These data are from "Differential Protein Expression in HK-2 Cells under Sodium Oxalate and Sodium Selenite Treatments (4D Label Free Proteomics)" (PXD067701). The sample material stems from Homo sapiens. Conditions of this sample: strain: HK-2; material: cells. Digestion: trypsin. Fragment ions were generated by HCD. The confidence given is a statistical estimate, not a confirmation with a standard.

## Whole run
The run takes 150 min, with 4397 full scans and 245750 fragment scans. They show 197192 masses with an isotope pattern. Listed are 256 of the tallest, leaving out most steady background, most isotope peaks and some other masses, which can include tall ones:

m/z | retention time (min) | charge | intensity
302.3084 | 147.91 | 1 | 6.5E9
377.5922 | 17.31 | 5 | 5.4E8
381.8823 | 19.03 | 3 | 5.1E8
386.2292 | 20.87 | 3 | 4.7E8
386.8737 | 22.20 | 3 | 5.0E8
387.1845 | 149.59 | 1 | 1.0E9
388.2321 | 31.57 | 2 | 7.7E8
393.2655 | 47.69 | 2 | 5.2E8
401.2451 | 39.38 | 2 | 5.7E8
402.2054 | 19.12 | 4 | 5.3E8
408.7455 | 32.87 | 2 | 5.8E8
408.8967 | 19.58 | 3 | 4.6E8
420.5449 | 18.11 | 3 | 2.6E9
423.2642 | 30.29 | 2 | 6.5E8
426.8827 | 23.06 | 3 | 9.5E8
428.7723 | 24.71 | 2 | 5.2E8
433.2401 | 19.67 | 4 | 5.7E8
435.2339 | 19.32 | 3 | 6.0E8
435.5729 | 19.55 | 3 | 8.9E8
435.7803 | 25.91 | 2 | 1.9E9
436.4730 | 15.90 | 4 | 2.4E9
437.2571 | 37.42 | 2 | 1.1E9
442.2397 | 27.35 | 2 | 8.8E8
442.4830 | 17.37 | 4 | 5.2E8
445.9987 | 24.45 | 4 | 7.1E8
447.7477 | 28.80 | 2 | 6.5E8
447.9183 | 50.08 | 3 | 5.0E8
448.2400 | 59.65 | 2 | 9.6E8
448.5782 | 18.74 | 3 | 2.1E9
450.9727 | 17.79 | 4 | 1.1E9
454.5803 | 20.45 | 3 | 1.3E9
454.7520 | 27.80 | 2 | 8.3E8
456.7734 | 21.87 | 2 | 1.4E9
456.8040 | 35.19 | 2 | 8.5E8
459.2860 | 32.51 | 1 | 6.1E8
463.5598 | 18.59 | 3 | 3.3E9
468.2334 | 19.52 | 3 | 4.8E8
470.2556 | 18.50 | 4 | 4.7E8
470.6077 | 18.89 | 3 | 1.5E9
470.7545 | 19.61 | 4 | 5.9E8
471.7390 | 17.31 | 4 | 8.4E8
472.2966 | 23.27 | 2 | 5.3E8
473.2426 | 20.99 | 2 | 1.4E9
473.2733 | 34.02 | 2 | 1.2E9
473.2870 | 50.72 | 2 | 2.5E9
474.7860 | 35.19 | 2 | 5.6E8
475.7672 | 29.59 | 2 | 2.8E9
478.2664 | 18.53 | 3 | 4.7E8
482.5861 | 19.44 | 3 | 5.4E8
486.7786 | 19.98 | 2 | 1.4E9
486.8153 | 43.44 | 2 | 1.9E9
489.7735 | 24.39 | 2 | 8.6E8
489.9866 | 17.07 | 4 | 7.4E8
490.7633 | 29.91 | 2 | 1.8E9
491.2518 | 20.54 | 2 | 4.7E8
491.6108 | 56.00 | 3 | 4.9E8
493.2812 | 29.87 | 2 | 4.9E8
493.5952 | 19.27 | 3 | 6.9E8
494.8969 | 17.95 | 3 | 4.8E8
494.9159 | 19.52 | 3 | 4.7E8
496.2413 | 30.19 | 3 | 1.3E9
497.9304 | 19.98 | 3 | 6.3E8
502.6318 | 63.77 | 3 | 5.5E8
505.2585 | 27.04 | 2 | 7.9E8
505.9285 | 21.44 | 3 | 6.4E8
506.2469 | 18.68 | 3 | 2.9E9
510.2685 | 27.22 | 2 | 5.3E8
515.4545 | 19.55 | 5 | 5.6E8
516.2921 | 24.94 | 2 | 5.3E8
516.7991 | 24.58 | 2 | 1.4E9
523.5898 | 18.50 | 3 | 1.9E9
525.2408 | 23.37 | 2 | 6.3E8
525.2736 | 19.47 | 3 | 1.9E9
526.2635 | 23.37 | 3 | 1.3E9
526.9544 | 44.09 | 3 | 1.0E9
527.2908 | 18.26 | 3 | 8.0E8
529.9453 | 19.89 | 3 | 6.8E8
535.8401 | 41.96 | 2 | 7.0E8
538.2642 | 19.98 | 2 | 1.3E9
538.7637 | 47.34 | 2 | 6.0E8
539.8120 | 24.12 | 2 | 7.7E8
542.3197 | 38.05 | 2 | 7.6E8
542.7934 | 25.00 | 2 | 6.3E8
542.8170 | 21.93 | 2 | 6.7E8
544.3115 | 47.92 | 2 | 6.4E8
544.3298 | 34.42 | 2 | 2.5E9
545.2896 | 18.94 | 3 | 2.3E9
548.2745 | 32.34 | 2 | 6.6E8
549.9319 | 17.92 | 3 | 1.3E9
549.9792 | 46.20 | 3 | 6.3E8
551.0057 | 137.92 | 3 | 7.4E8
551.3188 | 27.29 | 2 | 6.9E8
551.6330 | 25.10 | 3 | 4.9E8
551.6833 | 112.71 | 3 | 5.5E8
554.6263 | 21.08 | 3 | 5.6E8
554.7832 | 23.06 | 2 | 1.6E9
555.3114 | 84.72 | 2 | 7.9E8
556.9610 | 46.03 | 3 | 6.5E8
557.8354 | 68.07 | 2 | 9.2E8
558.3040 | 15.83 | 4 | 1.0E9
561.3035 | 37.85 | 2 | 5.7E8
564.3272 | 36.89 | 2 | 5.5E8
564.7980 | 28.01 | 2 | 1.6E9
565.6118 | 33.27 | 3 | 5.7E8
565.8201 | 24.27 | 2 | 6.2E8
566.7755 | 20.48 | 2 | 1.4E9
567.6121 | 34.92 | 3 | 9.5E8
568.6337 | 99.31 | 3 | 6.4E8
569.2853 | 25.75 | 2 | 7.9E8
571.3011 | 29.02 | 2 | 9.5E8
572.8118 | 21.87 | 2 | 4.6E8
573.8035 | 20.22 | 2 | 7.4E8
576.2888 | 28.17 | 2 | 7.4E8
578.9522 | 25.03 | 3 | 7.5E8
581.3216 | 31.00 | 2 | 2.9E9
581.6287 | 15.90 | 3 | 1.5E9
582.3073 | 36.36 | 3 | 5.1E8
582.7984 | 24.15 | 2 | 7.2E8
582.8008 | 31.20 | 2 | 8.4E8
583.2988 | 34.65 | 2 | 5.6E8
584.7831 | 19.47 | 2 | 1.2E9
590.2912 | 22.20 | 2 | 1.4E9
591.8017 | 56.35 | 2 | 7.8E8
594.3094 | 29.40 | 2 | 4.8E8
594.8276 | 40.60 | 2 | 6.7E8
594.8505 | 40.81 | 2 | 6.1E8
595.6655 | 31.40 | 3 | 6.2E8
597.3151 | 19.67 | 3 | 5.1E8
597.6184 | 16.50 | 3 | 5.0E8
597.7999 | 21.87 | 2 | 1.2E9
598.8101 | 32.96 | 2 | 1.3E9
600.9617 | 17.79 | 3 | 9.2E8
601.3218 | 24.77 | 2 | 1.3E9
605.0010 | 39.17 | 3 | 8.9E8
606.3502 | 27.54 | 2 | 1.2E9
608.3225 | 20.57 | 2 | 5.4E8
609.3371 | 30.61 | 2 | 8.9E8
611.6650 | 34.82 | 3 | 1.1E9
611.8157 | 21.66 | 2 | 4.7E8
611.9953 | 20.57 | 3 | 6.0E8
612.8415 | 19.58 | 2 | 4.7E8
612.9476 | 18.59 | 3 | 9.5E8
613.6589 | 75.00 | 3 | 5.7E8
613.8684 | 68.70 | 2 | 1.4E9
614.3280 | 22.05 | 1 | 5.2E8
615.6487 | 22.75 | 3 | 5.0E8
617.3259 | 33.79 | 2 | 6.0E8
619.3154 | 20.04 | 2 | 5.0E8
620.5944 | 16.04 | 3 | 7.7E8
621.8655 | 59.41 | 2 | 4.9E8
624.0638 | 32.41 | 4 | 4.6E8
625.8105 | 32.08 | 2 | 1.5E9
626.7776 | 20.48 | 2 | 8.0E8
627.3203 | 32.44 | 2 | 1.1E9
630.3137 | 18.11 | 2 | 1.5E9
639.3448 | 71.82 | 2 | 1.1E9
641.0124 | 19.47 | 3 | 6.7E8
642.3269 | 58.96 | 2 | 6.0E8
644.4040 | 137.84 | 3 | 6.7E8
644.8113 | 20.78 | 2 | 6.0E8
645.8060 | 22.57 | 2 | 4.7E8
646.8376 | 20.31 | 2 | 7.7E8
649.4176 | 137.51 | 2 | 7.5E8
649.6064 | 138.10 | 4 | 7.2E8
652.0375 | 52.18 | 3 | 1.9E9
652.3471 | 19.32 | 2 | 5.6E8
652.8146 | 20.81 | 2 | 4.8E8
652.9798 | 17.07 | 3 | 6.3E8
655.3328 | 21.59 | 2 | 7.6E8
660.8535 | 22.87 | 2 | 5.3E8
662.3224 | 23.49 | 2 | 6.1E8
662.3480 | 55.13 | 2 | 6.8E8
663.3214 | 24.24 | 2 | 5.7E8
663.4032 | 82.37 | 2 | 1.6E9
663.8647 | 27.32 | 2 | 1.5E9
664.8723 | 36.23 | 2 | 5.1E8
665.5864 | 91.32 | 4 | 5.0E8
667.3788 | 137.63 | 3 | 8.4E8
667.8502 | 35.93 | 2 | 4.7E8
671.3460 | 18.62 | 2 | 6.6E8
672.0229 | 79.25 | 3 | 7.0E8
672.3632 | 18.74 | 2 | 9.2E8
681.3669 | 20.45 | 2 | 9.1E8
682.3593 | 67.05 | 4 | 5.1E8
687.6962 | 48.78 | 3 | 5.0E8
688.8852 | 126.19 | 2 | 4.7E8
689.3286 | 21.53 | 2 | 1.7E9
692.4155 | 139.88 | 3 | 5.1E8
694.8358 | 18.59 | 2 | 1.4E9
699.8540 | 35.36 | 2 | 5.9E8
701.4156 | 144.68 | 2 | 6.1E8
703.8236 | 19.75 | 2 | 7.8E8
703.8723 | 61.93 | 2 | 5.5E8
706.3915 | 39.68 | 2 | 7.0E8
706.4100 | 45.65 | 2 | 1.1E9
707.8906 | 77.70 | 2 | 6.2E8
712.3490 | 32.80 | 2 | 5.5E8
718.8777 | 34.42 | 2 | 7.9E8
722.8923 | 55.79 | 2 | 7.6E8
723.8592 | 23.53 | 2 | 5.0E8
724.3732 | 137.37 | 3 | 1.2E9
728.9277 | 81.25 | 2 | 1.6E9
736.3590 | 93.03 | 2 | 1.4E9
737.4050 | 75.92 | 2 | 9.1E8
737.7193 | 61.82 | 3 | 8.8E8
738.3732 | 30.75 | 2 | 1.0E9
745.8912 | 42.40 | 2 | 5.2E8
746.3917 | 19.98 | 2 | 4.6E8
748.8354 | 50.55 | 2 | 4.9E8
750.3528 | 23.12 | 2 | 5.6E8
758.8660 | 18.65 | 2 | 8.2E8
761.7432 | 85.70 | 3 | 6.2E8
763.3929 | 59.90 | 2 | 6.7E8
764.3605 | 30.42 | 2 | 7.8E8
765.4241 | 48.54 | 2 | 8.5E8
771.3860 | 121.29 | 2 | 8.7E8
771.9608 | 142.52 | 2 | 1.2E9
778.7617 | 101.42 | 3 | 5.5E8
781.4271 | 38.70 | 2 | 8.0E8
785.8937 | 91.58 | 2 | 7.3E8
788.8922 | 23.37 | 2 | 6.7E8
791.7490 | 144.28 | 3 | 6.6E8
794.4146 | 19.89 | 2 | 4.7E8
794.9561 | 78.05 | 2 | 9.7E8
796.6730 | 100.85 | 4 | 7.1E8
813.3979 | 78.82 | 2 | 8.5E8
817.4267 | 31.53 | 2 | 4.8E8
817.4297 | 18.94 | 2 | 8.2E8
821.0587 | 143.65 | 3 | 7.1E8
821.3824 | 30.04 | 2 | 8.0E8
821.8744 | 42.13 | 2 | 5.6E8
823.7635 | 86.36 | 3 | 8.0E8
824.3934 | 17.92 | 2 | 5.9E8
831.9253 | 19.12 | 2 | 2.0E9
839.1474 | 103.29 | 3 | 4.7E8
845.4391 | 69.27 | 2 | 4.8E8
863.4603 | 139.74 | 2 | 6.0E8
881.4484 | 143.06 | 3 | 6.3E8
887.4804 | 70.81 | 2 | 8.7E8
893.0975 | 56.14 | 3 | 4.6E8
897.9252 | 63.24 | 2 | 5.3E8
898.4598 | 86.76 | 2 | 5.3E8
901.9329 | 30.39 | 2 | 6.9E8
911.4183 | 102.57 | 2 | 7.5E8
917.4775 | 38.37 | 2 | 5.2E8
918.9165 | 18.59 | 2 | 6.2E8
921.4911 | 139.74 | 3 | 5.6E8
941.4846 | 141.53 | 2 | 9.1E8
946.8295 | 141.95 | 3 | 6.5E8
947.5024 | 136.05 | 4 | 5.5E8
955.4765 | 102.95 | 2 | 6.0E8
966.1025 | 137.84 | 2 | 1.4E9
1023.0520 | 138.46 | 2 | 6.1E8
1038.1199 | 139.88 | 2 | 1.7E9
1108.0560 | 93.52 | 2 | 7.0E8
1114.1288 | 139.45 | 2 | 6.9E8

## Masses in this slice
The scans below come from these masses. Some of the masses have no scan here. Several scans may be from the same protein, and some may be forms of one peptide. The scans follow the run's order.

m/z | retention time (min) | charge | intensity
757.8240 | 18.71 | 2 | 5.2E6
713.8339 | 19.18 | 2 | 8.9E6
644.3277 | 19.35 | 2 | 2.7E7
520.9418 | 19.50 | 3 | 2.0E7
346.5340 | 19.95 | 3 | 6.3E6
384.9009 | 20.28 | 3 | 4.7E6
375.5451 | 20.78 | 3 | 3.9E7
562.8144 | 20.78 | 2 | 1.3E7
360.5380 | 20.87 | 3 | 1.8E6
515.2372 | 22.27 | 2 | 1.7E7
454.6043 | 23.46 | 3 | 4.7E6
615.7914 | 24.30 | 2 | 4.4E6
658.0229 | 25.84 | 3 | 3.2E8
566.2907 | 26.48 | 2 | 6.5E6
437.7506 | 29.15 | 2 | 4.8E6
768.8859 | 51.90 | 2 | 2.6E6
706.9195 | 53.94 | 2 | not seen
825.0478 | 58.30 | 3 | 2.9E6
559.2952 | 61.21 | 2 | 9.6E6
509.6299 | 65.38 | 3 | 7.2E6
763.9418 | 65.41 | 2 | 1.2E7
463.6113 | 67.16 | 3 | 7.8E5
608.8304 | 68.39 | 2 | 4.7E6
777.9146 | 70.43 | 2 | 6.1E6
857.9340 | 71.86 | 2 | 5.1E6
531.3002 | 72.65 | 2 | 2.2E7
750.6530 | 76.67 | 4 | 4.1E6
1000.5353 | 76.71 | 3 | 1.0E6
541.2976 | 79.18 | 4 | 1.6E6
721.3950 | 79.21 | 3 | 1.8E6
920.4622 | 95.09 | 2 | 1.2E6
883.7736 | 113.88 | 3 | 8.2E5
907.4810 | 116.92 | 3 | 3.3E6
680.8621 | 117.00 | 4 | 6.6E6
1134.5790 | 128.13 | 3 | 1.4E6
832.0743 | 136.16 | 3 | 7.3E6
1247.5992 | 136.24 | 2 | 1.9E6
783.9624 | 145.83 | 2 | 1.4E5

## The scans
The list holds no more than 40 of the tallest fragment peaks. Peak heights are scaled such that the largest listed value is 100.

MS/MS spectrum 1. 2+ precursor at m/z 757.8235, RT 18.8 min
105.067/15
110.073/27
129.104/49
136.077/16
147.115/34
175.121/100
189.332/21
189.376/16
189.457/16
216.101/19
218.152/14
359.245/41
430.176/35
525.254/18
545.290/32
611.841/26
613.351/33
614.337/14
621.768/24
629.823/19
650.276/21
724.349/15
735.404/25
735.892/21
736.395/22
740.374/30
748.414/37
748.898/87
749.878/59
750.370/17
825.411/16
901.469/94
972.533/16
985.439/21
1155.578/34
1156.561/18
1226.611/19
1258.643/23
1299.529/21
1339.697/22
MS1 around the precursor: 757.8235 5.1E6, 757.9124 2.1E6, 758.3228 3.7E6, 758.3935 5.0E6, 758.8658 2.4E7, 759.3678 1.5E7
Best hit: SQGPC[Carbamidomethyl]C[Carbamidomethyl]TAQC[Carbamidomethyl]AFK
Match confidence: 0.90
Assigned peaks: 147.115 y1 | 525.254 y4 | 724.349 y6 | 825.411 y7 | 985.439 y8 | 621.768 y10²⁺ | 1299.529 y11 | 650.276 y11²⁺ | 216.101 b2 | 129.104 y1-H2O

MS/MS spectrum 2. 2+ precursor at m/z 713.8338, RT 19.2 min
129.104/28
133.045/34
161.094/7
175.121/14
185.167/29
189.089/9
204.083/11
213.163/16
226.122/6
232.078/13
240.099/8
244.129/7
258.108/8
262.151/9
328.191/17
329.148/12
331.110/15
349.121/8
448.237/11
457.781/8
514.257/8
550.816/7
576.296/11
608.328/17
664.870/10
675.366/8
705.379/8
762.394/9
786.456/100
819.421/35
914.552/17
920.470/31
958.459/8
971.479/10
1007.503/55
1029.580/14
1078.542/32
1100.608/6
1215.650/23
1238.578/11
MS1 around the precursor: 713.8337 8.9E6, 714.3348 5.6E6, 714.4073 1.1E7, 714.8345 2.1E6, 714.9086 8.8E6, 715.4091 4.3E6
Best hit: STC[Carbamidomethyl]ASTGSVQWSR
Match confidence: 0.99
Assigned peaks: 175.121 y1 | 262.151 y2 | 448.237 y3 | 576.296 y4 | 675.366 y5 | 762.394 y6 | 819.421 y7 | 920.470 y8 | 1007.503 y9 | 1078.542 y10 | 1238.578 y11 | 189.089 b2 | 349.121 b3 | 331.110 b3-H2O | 161.094 a2 | 133.045 imm. C(cam)

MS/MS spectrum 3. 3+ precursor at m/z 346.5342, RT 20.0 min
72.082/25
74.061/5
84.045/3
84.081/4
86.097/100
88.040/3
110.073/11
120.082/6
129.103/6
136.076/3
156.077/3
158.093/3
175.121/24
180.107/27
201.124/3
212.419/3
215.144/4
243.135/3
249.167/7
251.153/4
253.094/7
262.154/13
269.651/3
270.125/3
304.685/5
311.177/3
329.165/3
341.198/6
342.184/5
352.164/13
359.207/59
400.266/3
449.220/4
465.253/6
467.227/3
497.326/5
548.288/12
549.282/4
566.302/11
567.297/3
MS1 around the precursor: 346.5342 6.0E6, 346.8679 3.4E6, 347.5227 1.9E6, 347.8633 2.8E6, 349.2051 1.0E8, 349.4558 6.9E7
Best hit: VDHLTIPSR
Match confidence: 0.99
Assigned peaks: 175.121 y1 | 262.154 y2 | 359.207 y3 | 180.107 y3²⁺ | 352.164 b3 | 465.253 b4 | 566.302 b5 | 158.093 y1-NH3 | 341.198 y3-H2O | 342.184 y3-NH3 | 548.288 b5-H2O | 251.153 internal-HL | 253.094 internal-DH | 467.227 internal-DHLT | 72.082 imm. V | 74.061 imm. T | 86.097 imm. L/I | 88.040 imm. D | 110.073 imm. H

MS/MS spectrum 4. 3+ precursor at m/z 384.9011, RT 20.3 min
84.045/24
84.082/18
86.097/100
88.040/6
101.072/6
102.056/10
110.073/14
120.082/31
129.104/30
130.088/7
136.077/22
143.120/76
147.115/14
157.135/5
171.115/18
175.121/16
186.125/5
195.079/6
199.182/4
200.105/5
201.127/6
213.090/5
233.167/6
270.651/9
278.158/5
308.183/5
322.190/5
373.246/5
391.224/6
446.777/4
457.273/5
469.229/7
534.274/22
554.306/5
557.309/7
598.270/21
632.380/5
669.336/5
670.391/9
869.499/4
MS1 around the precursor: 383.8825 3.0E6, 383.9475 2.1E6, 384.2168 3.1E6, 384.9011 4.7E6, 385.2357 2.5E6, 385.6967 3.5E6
Best hit: AVIAQISSHVK
Match confidence: 0.85
Assigned peaks: 147.115 y1 | 557.309 y5 | 670.391 y6 | 869.499 y8 | 171.115 b2 | 129.104 y1-H2O | 130.088 y1-NH3 | 391.224 y7-NH3²⁺ | 143.120 a2 | 200.105 internal-AQ | 201.127 internal-IS | 84.045 imm. Q-NH3 | 84.082 imm. K-NH3 | 86.097 imm. L/I | 101.072 imm. Q | 110.073 imm. H

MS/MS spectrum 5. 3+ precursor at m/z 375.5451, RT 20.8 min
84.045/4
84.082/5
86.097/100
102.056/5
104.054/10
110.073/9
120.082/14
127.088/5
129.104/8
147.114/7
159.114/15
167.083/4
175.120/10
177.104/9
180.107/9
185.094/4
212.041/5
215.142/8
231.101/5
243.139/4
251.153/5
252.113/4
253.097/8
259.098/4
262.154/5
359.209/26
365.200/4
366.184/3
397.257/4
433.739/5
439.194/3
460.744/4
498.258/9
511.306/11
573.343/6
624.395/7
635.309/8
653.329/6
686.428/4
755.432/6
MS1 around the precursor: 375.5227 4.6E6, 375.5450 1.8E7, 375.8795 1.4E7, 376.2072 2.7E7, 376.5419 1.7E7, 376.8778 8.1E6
Compared with scan 3, this peptide measures about 87.03 Da heavier. Recurring here: that scan's y1, y2, y3 and y3²⁺. Moved by the same mass: that scan's b3 to 439.194 (b4 here), b5 to 653.329 (b6 here).
Best hit: SVDHLTIPSR
Match confidence: 0.99
Assigned peaks: 175.120 y1 | 262.154 y2 | 359.209 y3 | 180.107 y3²⁺ | 573.343 y5 | 686.428 y6 | 439.194 b4 | 653.329 b6 | 159.114 a2 | 167.083 internal-PS-H2O | 185.094 internal-PS | 215.142 internal-LT | 251.153 internal-HL | 253.097 internal-DH | 366.184 internal-DHL | 86.097 imm. L/I | 110.073 imm. H

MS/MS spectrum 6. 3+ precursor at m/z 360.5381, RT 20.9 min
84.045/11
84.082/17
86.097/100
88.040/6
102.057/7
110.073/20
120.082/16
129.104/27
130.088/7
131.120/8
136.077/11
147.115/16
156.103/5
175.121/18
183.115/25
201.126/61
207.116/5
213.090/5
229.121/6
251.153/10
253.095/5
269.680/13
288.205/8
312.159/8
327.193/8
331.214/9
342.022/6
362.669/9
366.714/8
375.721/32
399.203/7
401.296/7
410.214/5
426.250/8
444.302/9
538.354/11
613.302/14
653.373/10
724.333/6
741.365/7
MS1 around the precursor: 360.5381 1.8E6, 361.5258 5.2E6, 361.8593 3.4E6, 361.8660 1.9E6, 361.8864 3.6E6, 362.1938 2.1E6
Best hit: EVTPDHLIR
Match confidence: 0.99
Assigned peaks: 175.121 y1 | 288.205 y2 | 401.296 y3 | 538.354 y4 | 269.680 y4²⁺ | 653.373 y5 | 327.193 y5²⁺ | 375.721 y6²⁺ | 426.250 y7²⁺ | 229.121 b2 | 366.714 y6-H2O²⁺ | 312.159 b3-H2O | 102.057 a1 | 201.126 a2 | 213.090 internal-PD | 251.153 internal-HL | 253.095 internal-DH | 84.045 imm. E-H2O | 86.097 imm. L/I | 88.040 imm. D | 110.073 imm. H

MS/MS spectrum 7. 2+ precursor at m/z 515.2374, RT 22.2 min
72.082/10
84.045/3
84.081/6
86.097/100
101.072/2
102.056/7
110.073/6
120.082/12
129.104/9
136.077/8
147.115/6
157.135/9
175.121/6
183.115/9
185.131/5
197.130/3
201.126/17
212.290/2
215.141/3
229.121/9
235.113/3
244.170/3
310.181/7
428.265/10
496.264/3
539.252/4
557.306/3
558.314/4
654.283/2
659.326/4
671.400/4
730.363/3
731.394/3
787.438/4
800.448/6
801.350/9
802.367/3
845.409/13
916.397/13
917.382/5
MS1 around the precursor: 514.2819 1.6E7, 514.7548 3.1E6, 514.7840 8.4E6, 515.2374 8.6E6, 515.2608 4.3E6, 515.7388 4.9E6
Best hit: IDFDNDYK
Match confidence: 0.80
Assigned peaks: 147.115 y1 | 310.181 y2 | 539.252 y4 | 654.283 y5 | 801.350 y6 | 229.121 b2 | 129.104 y1-H2O | 201.126 a2 | 84.081 imm. K-NH3 | 86.097 imm. L/I | 120.082 imm. F | 136.077 imm. Y

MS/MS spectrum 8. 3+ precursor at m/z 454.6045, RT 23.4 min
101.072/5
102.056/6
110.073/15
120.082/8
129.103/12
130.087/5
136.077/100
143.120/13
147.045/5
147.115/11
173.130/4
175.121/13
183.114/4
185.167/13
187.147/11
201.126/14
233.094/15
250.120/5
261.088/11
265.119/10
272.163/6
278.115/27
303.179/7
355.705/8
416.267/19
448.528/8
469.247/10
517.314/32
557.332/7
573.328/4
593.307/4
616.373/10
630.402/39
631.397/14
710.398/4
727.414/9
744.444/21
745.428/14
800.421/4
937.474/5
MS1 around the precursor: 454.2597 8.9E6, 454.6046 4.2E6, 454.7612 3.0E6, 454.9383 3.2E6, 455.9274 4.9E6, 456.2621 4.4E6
Best hit: IVVIHQDPEALK
Match confidence: 0.75
Assigned peaks: 147.115 y1 | 557.332 y5 | 800.421 y7 | 937.474 y8 | 469.247 y8²⁺ | 129.103 y1-H2O | 130.087 y1-NH3 | 185.167 a2 | 101.072 imm. Q | 102.056 imm. E | 110.073 imm. H

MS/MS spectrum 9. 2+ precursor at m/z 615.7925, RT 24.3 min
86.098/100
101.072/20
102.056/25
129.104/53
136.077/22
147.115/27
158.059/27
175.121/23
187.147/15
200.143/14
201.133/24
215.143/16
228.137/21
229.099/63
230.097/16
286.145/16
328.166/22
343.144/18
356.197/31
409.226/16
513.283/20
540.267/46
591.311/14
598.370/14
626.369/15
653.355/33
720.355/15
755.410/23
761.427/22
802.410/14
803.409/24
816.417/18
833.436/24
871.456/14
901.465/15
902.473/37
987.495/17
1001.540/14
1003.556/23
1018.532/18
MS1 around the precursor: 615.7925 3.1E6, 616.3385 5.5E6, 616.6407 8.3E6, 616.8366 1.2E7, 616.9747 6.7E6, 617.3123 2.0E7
Best hit: ENGNYIMYAR
Match confidence: 0.90
Assigned peaks: 175.121 y1 | 409.226 y3 | 540.267 y4 | 653.355 y5 | 816.417 y6 | 987.495 y8 | 102.056 a1 | 86.098 imm. L/I | 136.077 imm. Y

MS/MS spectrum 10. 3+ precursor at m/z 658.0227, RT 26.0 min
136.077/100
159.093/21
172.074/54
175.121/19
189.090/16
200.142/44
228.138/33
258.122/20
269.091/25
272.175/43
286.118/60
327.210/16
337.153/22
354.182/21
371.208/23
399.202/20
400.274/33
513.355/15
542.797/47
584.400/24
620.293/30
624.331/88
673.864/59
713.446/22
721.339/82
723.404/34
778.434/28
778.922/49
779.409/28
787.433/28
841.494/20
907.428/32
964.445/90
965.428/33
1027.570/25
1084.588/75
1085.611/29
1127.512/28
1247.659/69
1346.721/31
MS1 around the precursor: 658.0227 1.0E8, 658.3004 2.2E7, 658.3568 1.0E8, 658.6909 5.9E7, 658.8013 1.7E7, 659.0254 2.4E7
Best hit: NGNLQLHTDKGSFLK[Carbamyl]EK
Match confidence: 0.20
Alternatives: NGNLQLHTDKGSFLKEK[Carbamyl] [0.10]; NGNLQLHTDK[Carbamyl]GSFLKEK [0.05]
Assigned peaks for the first candidate: 723.404 y12²⁺ | 787.433 y13²⁺ | 172.074 b2 | 286.118 b3 | 399.202 b4 | 778.434 y13-H2O²⁺ | 778.922 y13-NH3²⁺ | 269.091 b3-NH3 | 624.331 b12-H2O²⁺ | 258.122 a3 | 371.208 a4

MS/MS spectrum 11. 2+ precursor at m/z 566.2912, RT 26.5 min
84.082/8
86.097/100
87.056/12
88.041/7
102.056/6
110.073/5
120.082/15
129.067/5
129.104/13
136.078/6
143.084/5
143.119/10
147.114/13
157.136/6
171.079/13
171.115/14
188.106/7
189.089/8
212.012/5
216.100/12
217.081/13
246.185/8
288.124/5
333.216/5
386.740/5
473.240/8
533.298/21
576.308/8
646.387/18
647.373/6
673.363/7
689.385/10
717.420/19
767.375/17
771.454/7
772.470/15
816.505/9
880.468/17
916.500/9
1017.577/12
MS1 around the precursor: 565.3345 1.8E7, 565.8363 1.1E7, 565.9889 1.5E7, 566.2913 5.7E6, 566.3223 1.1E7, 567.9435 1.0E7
Best hit: TDEITVYYK
Match confidence: 0.60
Assigned peaks: 147.114 y1 | 473.240 y3 | 673.363 y5 | 217.081 b2 | 129.104 y1-H2O | 189.089 a2 | 84.082 imm. K-NH3 | 86.097 imm. L/I | 88.041 imm. D | 102.056 imm. E | 136.078 imm. Y

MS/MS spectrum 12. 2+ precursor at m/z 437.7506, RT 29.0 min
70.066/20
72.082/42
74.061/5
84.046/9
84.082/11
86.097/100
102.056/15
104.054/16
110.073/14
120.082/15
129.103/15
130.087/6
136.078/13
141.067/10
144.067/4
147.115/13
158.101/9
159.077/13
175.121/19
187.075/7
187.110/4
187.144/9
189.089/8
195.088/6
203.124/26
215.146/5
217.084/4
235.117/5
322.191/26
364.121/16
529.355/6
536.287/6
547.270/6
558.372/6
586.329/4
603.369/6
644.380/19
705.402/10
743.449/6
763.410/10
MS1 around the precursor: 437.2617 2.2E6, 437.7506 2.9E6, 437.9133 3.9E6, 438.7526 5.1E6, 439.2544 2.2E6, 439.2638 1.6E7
Best hit: MVDQLLR
Match confidence: 0.65
Assigned peaks: 175.121 y1 | 529.355 y4 | 644.380 y5 | 743.449 y6 | 203.124 a2 | 72.082 imm. V | 84.046 imm. Q-NH3 | 86.097 imm. L/I | 104.054 imm. M

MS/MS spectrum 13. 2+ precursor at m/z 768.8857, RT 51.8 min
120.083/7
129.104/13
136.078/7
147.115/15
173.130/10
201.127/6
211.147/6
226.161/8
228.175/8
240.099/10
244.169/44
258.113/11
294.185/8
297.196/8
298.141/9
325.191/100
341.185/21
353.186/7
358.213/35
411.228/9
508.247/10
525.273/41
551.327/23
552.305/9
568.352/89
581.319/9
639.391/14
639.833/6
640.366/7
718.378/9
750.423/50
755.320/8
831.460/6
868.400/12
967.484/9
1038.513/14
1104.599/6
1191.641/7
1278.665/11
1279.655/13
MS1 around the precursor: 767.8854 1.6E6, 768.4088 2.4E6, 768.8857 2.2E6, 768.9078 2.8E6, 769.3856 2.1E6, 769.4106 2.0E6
Best hit: EQLQAVLC[Carbamidomethyl]STMEK
Match confidence: 0.90
Assigned peaks: 147.115 y1 | 508.247 y4 | 755.320 y6 | 868.400 y7 | 967.484 y8 | 1038.513 y9 | 1279.655 y11 | 258.113 b2 | 129.104 y1-H2O | 240.099 b2-H2O | 353.186 b3-H2O

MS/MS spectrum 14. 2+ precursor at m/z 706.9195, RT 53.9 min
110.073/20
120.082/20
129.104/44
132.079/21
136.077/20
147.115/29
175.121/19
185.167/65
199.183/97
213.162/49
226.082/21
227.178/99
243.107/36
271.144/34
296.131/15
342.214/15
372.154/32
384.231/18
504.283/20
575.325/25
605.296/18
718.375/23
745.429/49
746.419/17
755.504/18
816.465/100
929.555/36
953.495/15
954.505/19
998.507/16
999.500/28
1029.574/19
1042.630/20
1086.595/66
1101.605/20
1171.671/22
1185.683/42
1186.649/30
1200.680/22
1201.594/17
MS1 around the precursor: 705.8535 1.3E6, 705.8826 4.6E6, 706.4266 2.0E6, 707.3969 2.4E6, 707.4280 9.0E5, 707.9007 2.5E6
Best hit: VIVNGLVLASDGQK
Match confidence: 0.90
Assigned peaks: 147.115 y1 | 605.296 y6 | 1101.605 y11 | 1200.680 y12 | 213.162 b2 | 129.104 y1-H2O | 185.167 a2

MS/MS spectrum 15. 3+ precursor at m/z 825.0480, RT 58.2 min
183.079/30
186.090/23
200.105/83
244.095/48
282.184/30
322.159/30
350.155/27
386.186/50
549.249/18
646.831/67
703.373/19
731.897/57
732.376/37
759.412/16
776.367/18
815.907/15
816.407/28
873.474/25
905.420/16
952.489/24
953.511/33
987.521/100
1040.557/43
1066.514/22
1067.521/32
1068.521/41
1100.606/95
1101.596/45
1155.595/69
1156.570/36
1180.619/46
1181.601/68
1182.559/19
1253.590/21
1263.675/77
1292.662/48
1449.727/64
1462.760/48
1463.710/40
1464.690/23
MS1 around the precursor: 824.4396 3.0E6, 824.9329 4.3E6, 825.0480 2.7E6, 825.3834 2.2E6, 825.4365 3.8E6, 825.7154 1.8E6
Best hit: MPFSTAC[Carbamidomethyl]NTPLSNFESHQNYK
Match confidence: 0.60
Assigned peaks: 776.367 y6 | 905.420 y7 | 1463.710 y12

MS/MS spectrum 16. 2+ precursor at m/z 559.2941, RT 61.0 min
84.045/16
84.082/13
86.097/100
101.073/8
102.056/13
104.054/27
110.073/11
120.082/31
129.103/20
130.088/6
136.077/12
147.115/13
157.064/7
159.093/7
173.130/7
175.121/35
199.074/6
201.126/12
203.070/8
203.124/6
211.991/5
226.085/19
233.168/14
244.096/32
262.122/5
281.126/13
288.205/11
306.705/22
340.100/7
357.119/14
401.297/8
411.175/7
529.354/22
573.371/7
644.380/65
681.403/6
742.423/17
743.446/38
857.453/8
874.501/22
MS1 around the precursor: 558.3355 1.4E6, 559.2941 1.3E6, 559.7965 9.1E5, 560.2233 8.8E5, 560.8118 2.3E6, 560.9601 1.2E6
Best hit: ENMVDQLLR
Match confidence: 0.99
Assigned peaks: 175.121 y1 | 288.205 y2 | 401.297 y3 | 529.354 y4 | 644.380 y5 | 743.446 y6 | 874.501 y7 | 244.096 b2 | 857.453 y7-NH3 | 226.085 b2-H2O | 102.056 a1 | 84.045 imm. E-H2O | 86.097 imm. L/I | 101.073 imm. Q | 104.054 imm. M

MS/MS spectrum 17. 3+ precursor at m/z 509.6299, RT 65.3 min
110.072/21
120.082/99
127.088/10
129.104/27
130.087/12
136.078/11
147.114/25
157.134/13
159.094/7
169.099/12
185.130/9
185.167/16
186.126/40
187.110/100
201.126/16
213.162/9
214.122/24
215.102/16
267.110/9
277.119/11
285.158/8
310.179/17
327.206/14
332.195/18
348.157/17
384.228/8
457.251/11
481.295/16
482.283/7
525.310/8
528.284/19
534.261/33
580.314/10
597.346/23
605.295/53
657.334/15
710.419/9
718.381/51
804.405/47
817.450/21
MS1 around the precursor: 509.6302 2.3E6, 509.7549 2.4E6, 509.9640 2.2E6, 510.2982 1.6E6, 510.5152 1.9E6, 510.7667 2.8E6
Relative to scan 14, this peptide measures about 114.04 Da heavier. Shared peaks include scan 14's y1 and y6. Moved by the same mass: scan 14's b2 to 327.206 (b3 here).
Best hit: NVIVNGLVLASDGQK
Match confidence: 0.99
Assigned peaks: 147.114 y1 | 332.195 y3 | 534.261 y5 | 605.295 y6 | 718.381 y7 | 817.450 y8 | 214.122 b2 | 327.206 b3 | 597.346 b6 | 710.419 b7 | 129.104 y1-H2O | 130.087 y1-NH3 | 310.179 b3-NH3 | 580.314 b6-NH3 | 186.126 a2 | 157.134 internal-LA-CO | 185.130 internal-LA | 185.167 internal-VI-CO | 213.162 internal-VI | 285.158 internal-NGL | 384.228 internal-IVNG

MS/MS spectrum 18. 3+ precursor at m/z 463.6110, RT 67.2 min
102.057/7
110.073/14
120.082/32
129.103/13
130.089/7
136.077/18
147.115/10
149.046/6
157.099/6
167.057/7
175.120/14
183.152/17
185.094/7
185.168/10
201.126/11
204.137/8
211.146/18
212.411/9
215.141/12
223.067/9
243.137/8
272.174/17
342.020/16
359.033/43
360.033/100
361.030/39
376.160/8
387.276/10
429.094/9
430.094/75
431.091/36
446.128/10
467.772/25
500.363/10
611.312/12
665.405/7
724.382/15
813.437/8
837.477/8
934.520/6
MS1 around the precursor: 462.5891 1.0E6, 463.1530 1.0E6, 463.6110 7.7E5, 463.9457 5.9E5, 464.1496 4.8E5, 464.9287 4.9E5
Best hit: ELVIPLIQNGHR
Match confidence: 0.99
Assigned peaks: 175.120 y1 | 611.312 y5 | 724.382 y6 | 837.477 y7 | 934.520 y8 | 467.772 y8²⁺ | 243.137 b2 | 102.057 a1 | 215.141 a2 | 110.073 imm. H

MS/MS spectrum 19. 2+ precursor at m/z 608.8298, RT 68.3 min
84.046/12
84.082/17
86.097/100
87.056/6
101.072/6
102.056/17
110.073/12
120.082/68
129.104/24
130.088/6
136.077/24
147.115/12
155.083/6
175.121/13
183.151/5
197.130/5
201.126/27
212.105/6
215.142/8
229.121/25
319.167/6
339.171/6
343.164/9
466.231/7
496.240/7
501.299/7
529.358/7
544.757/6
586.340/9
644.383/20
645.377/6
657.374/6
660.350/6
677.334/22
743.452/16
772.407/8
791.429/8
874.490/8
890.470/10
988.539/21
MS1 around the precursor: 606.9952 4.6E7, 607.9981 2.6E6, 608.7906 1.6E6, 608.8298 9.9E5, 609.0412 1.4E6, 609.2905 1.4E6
Compared with scan 16, the neutral mass is about 99.07 Da heavier. The peaks in common include scan 16's y1, y4, y5, y6 and y7. Shifted by that mass: that scan's b2 to 343.164 (b3 here).
Best hit: VENMVDQLLR
Match confidence: 0.99
Assigned peaks: 175.121 y1 | 529.358 y4 | 644.383 y5 | 743.452 y6 | 874.490 y7 | 988.539 y8 | 229.121 b2 | 343.164 b3 | 201.126 a2 | 84.046 imm. E-H2O | 86.097 imm. L/I | 87.056 imm. N | 101.072 imm. Q | 102.056 imm. E

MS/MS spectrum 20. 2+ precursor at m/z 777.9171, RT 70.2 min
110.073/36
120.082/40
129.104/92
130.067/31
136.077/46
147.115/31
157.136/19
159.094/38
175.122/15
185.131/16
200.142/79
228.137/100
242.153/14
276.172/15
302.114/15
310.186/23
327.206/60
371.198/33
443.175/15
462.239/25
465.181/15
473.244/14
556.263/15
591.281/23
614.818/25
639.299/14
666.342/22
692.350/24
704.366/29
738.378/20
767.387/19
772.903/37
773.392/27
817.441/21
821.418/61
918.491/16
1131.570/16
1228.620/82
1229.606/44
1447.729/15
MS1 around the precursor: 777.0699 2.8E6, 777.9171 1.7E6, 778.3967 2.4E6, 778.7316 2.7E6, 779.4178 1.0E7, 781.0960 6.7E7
Best hit: NLVPTDEITVYYK
Match confidence: 0.90
Assigned peaks: 147.115 y1 | 473.244 y3 | 1131.570 y9 | 1228.620 y10 | 614.818 y10²⁺ | 228.137 b2 | 327.206 b3 | 129.104 y1-H2O | 200.142 a2 | 136.077 imm. Y

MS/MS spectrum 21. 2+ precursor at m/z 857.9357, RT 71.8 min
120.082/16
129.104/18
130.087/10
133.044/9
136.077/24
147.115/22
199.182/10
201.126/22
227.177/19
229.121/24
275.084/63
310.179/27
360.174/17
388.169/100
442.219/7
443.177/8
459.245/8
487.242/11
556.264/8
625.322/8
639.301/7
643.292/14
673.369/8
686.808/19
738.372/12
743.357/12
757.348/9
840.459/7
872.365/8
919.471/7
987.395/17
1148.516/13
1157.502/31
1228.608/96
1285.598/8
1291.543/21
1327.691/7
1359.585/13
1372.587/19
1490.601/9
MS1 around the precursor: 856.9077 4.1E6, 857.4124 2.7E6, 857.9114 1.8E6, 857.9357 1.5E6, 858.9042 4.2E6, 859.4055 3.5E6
Against scan 20, the neutral mass is about 160.04 Da heavier. Recurring here: scan 20's y1 and y10. Moved by the same mass: scan 20's b2 to 388.169 (b3 here), b3 to 487.242 (b4 here).
Best hit: C[Carbamidomethyl]NLVPTDEITVYYK
Match confidence: 0.90
Assigned peaks: 147.115 y1 | 310.179 y2 | 673.369 y5 | 1228.608 y10 | 1327.691 y11 | 275.084 b2 | 388.169 b3 | 487.242 b4 | 129.104 y1-H2O | 130.087 y1-NH3 | 133.044 a1 | 360.174 a3 | 459.245 a4 | 201.126 internal-TV | 556.264 internal-PTDEI | 136.077 imm. Y
Looks chimeric with: LLMMAGIDDC[Carbamidomethyl]YTSAR/2 at m/z 858.90, with 227.177 b2 | 872.365 y7 | 987.395 y8 | 1157.502 y10 | 1359.585 y12

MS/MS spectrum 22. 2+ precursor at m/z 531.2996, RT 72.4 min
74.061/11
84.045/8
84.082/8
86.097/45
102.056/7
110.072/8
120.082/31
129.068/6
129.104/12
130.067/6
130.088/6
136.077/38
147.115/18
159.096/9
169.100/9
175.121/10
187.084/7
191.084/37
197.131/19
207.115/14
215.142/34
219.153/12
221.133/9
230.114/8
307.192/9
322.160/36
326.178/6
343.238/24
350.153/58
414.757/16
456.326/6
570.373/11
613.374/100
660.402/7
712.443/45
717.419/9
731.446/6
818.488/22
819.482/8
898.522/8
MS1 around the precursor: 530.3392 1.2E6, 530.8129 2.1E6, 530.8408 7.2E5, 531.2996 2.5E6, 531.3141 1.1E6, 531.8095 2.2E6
Best hit: YWVPELVR
Match confidence: 0.95
Assigned peaks: 175.121 y1 | 613.374 y5 | 307.192 y5²⁺ | 712.443 y6 | 898.522 y7 | 350.153 b2 | 322.160 a2 | 197.131 internal-VP | 84.045 imm. E-H2O | 86.097 imm. L/I | 102.056 imm. E | 136.077 imm. Y | 159.096 imm. W

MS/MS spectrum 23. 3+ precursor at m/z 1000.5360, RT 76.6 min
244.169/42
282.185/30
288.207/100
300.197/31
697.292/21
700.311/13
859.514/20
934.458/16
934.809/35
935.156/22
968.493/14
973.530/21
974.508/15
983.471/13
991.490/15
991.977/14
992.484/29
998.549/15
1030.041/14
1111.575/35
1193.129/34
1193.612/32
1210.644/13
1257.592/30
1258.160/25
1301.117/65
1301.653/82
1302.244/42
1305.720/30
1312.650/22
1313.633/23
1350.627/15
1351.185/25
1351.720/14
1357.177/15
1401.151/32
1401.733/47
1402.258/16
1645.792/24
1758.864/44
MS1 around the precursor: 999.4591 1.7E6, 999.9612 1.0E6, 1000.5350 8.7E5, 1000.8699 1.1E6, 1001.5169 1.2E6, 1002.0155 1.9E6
Best hit: VVTVSEYYLRPVSQQEFDKNTLDLR
Match confidence: 0.90
Assigned peaks: 288.207 y2 | 859.514 y7 | 974.508 y8 | 973.530 y16²⁺ | 1030.041 y17²⁺ | 1111.575 y18²⁺ | 1193.129 y19²⁺ | 300.197 b3 | 1210.644 b10 | 282.185 b3-H2O | 1193.612 b10-NH3

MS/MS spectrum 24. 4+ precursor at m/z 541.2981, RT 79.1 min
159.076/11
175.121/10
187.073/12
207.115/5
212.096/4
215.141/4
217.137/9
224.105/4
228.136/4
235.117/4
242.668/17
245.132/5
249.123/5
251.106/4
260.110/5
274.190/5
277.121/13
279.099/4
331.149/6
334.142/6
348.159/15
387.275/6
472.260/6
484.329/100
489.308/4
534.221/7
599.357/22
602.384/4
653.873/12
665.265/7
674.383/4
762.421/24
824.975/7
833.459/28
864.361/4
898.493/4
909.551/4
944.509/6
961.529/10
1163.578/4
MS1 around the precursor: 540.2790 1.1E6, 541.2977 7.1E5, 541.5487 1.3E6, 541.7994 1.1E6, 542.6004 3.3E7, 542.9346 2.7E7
Best hit: DGPPFATGLPHYGHILAGTIK
Match confidence: 0.90
Assigned peaks: 489.308 y5 | 602.384 y6 | 909.551 y9 | 653.873 y12²⁺ | 824.975 y16²⁺ | 898.493 y17²⁺

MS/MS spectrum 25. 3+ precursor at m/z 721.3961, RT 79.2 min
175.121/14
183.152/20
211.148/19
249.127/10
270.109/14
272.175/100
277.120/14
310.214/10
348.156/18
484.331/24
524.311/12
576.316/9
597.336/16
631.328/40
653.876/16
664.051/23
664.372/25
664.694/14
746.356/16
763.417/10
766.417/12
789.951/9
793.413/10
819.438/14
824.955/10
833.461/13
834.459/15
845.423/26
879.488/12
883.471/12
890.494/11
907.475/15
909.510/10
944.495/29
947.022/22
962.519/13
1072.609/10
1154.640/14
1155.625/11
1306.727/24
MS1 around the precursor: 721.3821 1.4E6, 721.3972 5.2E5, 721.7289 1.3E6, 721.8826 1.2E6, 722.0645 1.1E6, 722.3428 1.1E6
Best hit: DGPPFATGLPHYGHILAGTIK
Match confidence: 0.60
Assigned peaks: 1072.609 y10 | 1306.727 y12 | 653.876 y12²⁺ | 824.955 y16²⁺ | 947.022 y18²⁺ | 270.109 b3

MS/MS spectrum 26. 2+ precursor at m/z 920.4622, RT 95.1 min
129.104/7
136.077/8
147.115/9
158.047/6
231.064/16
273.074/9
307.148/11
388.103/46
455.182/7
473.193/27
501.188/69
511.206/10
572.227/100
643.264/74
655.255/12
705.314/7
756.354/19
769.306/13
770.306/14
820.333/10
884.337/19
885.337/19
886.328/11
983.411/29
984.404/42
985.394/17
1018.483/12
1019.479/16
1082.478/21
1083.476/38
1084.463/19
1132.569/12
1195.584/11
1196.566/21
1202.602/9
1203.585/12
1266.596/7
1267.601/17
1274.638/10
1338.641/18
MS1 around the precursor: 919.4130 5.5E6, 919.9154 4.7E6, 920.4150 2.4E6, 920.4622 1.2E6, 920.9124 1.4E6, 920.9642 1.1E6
Best hit: C[Pyro-carbamidomethyl]KENGAFTVLVDNYVK
Match confidence: 0.30
Assigned peaks: 147.115 y1 | 1202.602 b11 | 129.104 y1-H2O | 136.077 imm. Y

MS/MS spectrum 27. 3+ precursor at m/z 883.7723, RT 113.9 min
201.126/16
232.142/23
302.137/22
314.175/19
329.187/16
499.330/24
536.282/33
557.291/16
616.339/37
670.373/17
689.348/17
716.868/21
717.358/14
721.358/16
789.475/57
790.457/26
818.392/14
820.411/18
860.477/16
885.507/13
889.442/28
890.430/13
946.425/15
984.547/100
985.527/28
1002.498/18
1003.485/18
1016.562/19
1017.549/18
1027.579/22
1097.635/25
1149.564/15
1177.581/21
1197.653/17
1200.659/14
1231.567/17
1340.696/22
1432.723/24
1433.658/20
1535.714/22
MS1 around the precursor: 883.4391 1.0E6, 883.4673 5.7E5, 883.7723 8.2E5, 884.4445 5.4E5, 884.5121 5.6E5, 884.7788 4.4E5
Best hit: SVDLDLLC[Carbamidomethyl]GHYNNDGNAPSFGLLR as its M+2 isotope
Match confidence: 0.50
Assigned peaks: 789.475 y7 | 946.425 y17²⁺ | 302.137 b3

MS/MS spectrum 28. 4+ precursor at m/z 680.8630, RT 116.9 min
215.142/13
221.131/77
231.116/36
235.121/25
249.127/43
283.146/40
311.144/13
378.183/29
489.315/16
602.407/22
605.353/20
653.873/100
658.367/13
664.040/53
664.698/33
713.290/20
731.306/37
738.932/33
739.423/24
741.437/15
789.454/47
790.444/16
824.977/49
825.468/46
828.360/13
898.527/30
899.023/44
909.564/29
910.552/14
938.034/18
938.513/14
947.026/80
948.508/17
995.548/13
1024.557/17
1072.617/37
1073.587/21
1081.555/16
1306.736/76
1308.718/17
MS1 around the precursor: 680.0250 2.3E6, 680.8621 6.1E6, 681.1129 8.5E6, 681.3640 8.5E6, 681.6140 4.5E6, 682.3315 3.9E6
Compared with scan 24, the neutral mass is about 558.26 Da heavier. Recurring here: scan 24's y5, y9, y12²⁺ and y16²⁺.
Best hit: FTFYDGPPFATGLPHYGHILAGTIK
Match confidence: 0.90
Assigned peaks: 489.315 y5 | 909.564 y9 | 1072.617 y10 | 605.353 y11²⁺ | 1306.736 y12 | 653.873 y12²⁺ | 738.932 y14²⁺ | 789.454 y15²⁺ | 824.977 y16²⁺ | 947.026 y18²⁺ | 995.548 y19²⁺ | 664.040 y19³⁺ | 1081.555 y21²⁺ | 249.127 b2 | 731.306 b6 | 828.360 b7 | 938.034 y18-H2O²⁺ | 938.513 y18-NH3²⁺ | 231.116 b2-H2O | 378.183 b3-H2O | 713.290 b6-H2O | 221.131 a2 | 215.142 internal-TI | 235.121 internal-PH

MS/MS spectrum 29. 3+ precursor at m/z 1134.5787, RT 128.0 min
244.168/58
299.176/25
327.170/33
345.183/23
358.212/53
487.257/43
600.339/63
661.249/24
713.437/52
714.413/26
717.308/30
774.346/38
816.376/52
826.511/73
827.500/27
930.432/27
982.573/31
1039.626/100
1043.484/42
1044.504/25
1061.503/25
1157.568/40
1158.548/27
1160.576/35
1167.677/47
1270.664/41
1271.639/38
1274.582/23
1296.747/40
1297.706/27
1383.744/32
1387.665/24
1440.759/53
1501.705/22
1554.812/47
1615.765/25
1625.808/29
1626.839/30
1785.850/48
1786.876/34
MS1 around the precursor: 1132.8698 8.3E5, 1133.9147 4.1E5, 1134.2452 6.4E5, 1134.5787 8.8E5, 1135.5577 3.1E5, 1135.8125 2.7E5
Best hit: GSSLPGPAC[Carbamidomethyl]AYVNLNIC[Carbamidomethyl]ANGSEQGGVLLLENPK as its M+2 isotope
Match confidence: 0.75
Alternatives: GSSLPGPAC[Carbamidomethyl]AYVNLNIC[Carbamidomethyl]AN[Deamidated]GSEQGGVLLLENPK as its M+1 isotope [0.15]
Assigned peaks for the first candidate: 244.168 y2 | 358.212 y3 | 487.257 y4 | 600.339 y5 | 826.511 y7 | 1039.626 y10 | 1167.677 y11 | 1383.744 y13 | 1440.759 y14 | 1554.812 y15 | 1785.850 y17 | 345.183 b4 | 1274.582 b13 | 1387.665 b14 | 1501.705 b15 | 327.170 b4-H2O

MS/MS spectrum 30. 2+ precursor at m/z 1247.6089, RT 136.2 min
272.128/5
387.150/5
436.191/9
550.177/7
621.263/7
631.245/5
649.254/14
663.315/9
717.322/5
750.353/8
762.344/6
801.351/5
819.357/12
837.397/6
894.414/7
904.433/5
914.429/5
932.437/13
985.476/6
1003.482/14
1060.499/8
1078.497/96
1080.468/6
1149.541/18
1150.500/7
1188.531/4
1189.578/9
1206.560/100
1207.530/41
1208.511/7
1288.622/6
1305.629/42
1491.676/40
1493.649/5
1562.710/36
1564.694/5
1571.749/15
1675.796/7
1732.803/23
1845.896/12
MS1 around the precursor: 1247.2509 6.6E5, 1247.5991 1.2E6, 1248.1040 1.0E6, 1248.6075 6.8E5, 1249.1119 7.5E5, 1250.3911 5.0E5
Best hit: DFDDGVLGLAWVGAPSGSSGGIC[Carbamidomethyl]EK
Match confidence: 0.90
Assigned peaks: 436.191 y3 | 663.315 y6 | 750.353 y7 | 837.397 y8 | 894.414 y9 | 1078.497 y11 | 1149.541 y12 | 1206.560 y13 | 1305.629 y14 | 1491.676 y15 | 1562.710 y16 | 1675.796 y17 | 1732.803 y18 | 1845.896 y19 | 550.177 b5 | 649.254 b6 | 762.344 b7 | 819.357 b8 | 932.437 b9 | 1003.482 b10 | 1189.578 b11 | 1288.622 b12 | 1060.499 y11-H2O | 1188.531 y13-H2O | 631.245 b6-H2O | 801.351 b8-H2O | 914.429 b9-H2O | 985.476 b10-H2O | 272.128 internal-DGV

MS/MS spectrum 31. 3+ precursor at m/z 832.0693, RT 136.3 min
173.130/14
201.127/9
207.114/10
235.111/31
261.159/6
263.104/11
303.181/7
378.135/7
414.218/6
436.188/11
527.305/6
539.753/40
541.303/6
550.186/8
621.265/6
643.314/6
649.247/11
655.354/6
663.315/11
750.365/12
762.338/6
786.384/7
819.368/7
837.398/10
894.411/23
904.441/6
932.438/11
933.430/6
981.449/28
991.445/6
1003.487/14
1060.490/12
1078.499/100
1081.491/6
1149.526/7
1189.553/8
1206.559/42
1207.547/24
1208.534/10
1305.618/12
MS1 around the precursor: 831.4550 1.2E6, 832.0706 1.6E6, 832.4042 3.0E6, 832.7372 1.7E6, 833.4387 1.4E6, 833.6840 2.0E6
The same neutral mass as scan 30, at another charge and at about the same time. Recurring here: that scan's y6, y7, y8, y9, y11, y12, y13 and y14.
Best hit: DFDDGVLGLAWVGAPSGSSGGIC[Carbamidomethyl]EK
Match confidence: 0.99
Assigned peaks: 436.188 y3 | 663.315 y6 | 750.365 y7 | 837.398 y8 | 894.411 y9 | 981.449 y10 | 1078.499 y11 | 539.753 y11²⁺ | 1149.526 y12 | 1206.559 y13 | 1305.618 y14 | 263.104 b2 | 378.135 b3 | 550.186 b5 | 649.247 b6 | 762.338 b7 | 819.368 b8 | 932.438 b9 | 1003.487 b10 | 1189.553 b11 | 1060.490 y11-H2O | 235.111 a2 | 414.218 internal-AWVG

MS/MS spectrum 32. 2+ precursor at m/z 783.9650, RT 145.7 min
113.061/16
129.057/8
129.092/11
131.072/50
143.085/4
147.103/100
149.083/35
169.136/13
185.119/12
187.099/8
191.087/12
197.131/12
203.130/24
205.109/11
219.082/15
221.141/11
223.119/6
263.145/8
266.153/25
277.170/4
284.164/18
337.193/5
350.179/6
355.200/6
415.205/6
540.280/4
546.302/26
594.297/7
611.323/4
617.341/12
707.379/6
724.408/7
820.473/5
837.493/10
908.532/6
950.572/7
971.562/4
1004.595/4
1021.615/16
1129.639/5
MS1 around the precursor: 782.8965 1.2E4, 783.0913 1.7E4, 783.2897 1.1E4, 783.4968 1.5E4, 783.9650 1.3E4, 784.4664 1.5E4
Best hit: GPVTNAAILLAPVSML
Match confidence: 0.99
Assigned peaks: 263.145 y2 | 350.179 y3 | 546.302 y5 | 617.341 y6 | 355.200 b4 | 540.280 b6 | 611.323 b7 | 724.408 b8 | 837.493 b9 | 950.572 b10 | 1021.615 b11 | 337.193 b4-H2O | 594.297 b7-NH3 | 707.379 b8-NH3 | 820.473 b9-NH3 | 1004.595 b11-NH3 | 266.153 internal-PVS-H2O | 284.164 internal-PVS | 415.205 internal-PVSM

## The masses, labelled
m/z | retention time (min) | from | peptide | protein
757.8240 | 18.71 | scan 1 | SQGPC[Carbamidomethyl]C[Carbamidomethyl]TAQC[Carbamidomethyl]AFK | ADAM10
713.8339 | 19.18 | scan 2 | STC[Carbamidomethyl]ASTGSVQWSR | ADAM10
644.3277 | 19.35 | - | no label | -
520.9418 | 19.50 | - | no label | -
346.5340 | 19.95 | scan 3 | VDHLTIPSR | IARS1
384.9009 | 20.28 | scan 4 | AVIAQISSHVK | ADAM10
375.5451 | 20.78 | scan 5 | SVDHLTIPSR | IARS1
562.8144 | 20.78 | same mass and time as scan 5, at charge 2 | SVDHLTIPSR | IARS1
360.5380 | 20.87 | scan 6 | EVTPDHLIR | PHF3
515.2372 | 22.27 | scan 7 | IDFDNDYK (uncertain) | IARS1, if the peptide is right
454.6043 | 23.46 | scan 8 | IVVIHQDPEALK (uncertain) | IARS1, if the peptide is right
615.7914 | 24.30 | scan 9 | ENGNYIMYAR | ADAM10
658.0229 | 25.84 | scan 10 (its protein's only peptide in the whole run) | NGNLQLHTDKGSFLK[Carbamyl]EK (only a guess) | ATAD5, if the peptide is right (rests on one peptide)
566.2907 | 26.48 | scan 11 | TDEITVYYK (uncertain) | IARS1, if the peptide is right
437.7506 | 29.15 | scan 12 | MVDQLLR (uncertain) | IARS1, if the peptide is right
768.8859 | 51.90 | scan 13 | EQLQAVLC[Carbamidomethyl]STMEK | WDR18
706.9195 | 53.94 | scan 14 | VIVNGLVLASDGQK | IARS1
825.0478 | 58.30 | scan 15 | MPFSTAC[Carbamidomethyl]NTPLSNFESHQNYK (uncertain) | IARS1, if the peptide is right
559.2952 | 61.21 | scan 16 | ENMVDQLLR | IARS1
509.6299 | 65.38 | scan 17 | NVIVNGLVLASDGQK | IARS1
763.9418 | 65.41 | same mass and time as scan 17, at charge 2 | NVIVNGLVLASDGQK | IARS1
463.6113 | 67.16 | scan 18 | ELVIPLIQNGHR | GPKOW
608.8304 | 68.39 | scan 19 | VENMVDQLLR | IARS1
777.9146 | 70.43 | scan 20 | NLVPTDEITVYYK | IARS1
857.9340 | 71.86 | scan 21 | C[Carbamidomethyl]NLVPTDEITVYYK | IARS1
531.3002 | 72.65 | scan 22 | YWVPELVR | IARS1
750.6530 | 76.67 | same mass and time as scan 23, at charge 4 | VVTVSEYYLRPVSQQEFDKNTLDLR | GPKOW
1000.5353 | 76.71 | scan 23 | VVTVSEYYLRPVSQQEFDKNTLDLR | GPKOW
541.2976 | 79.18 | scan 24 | DGPPFATGLPHYGHILAGTIK | IARS1
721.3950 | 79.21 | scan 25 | DGPPFATGLPHYGHILAGTIK (uncertain) | IARS1, if the peptide is right
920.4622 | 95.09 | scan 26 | C[Pyro-carbamidomethyl]KENGAFTVLVDNYVK (only a guess) | IARS1, if the peptide is right
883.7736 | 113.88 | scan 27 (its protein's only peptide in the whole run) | SVDLDLLC[Carbamidomethyl]GHYNNDGNAPSFGLLR as its M+2 isotope (uncertain) | PPP2R3A, if the peptide is right (rests on one peptide)
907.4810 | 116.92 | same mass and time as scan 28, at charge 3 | FTFYDGPPFATGLPHYGHILAGTIK | IARS1
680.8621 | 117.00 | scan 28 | FTFYDGPPFATGLPHYGHILAGTIK | IARS1
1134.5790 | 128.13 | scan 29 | GSSLPGPAC[Carbamidomethyl]AYVNLNIC[Carbamidomethyl]ANGSEQGGVLLLENPK as its M+2 isotope (uncertain) | IARS1
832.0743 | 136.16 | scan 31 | DFDDGVLGLAWVGAPSGSSGGIC[Carbamidomethyl]EK | ADAM10
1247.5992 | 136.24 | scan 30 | DFDDGVLGLAWVGAPSGSSGGIC[Carbamidomethyl]EK | ADAM10
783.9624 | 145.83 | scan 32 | GPVTNAAILLAPVSML | WDR18

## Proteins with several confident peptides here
- Scans 1, 2, 4, 9, 30 and 31: 5 peptides of Disintegrin and metalloproteinase domain-containing protein 10 (ADAM10, O14672). These scans cover residues 241-251, 322-346, 411-420, 506-518 and 605-617 of its 748 residues.
- Scans 3, 5, 14, 16, 17, 19, 20, 21, 22, 24, 28 and 29: 12 peptides of Isoleucine--tRNA ligase, cytoplasmic (IARS1, P41252). These scans cover residues 41-65, 419-428, 434-441, 502-511, 586-600, 1001-1014 and 1072-1104 of its 1262 residues. Scans 7, 8, 11, 12, 15, 25 and 26 may belong here too.
- Scans 13 and 32: 2 peptides of WD repeat-containing protein 18 (WDR18, Q9BV38). These scans cover residues 311-326 and 377-389 of its 432 residues.
- Scans 18 and 23: 2 peptides of G-patch domain and KOW motifs-containing protein (GPKOW, Q92917). These scans cover residues 68-79 and 281-305 of its 476 residues.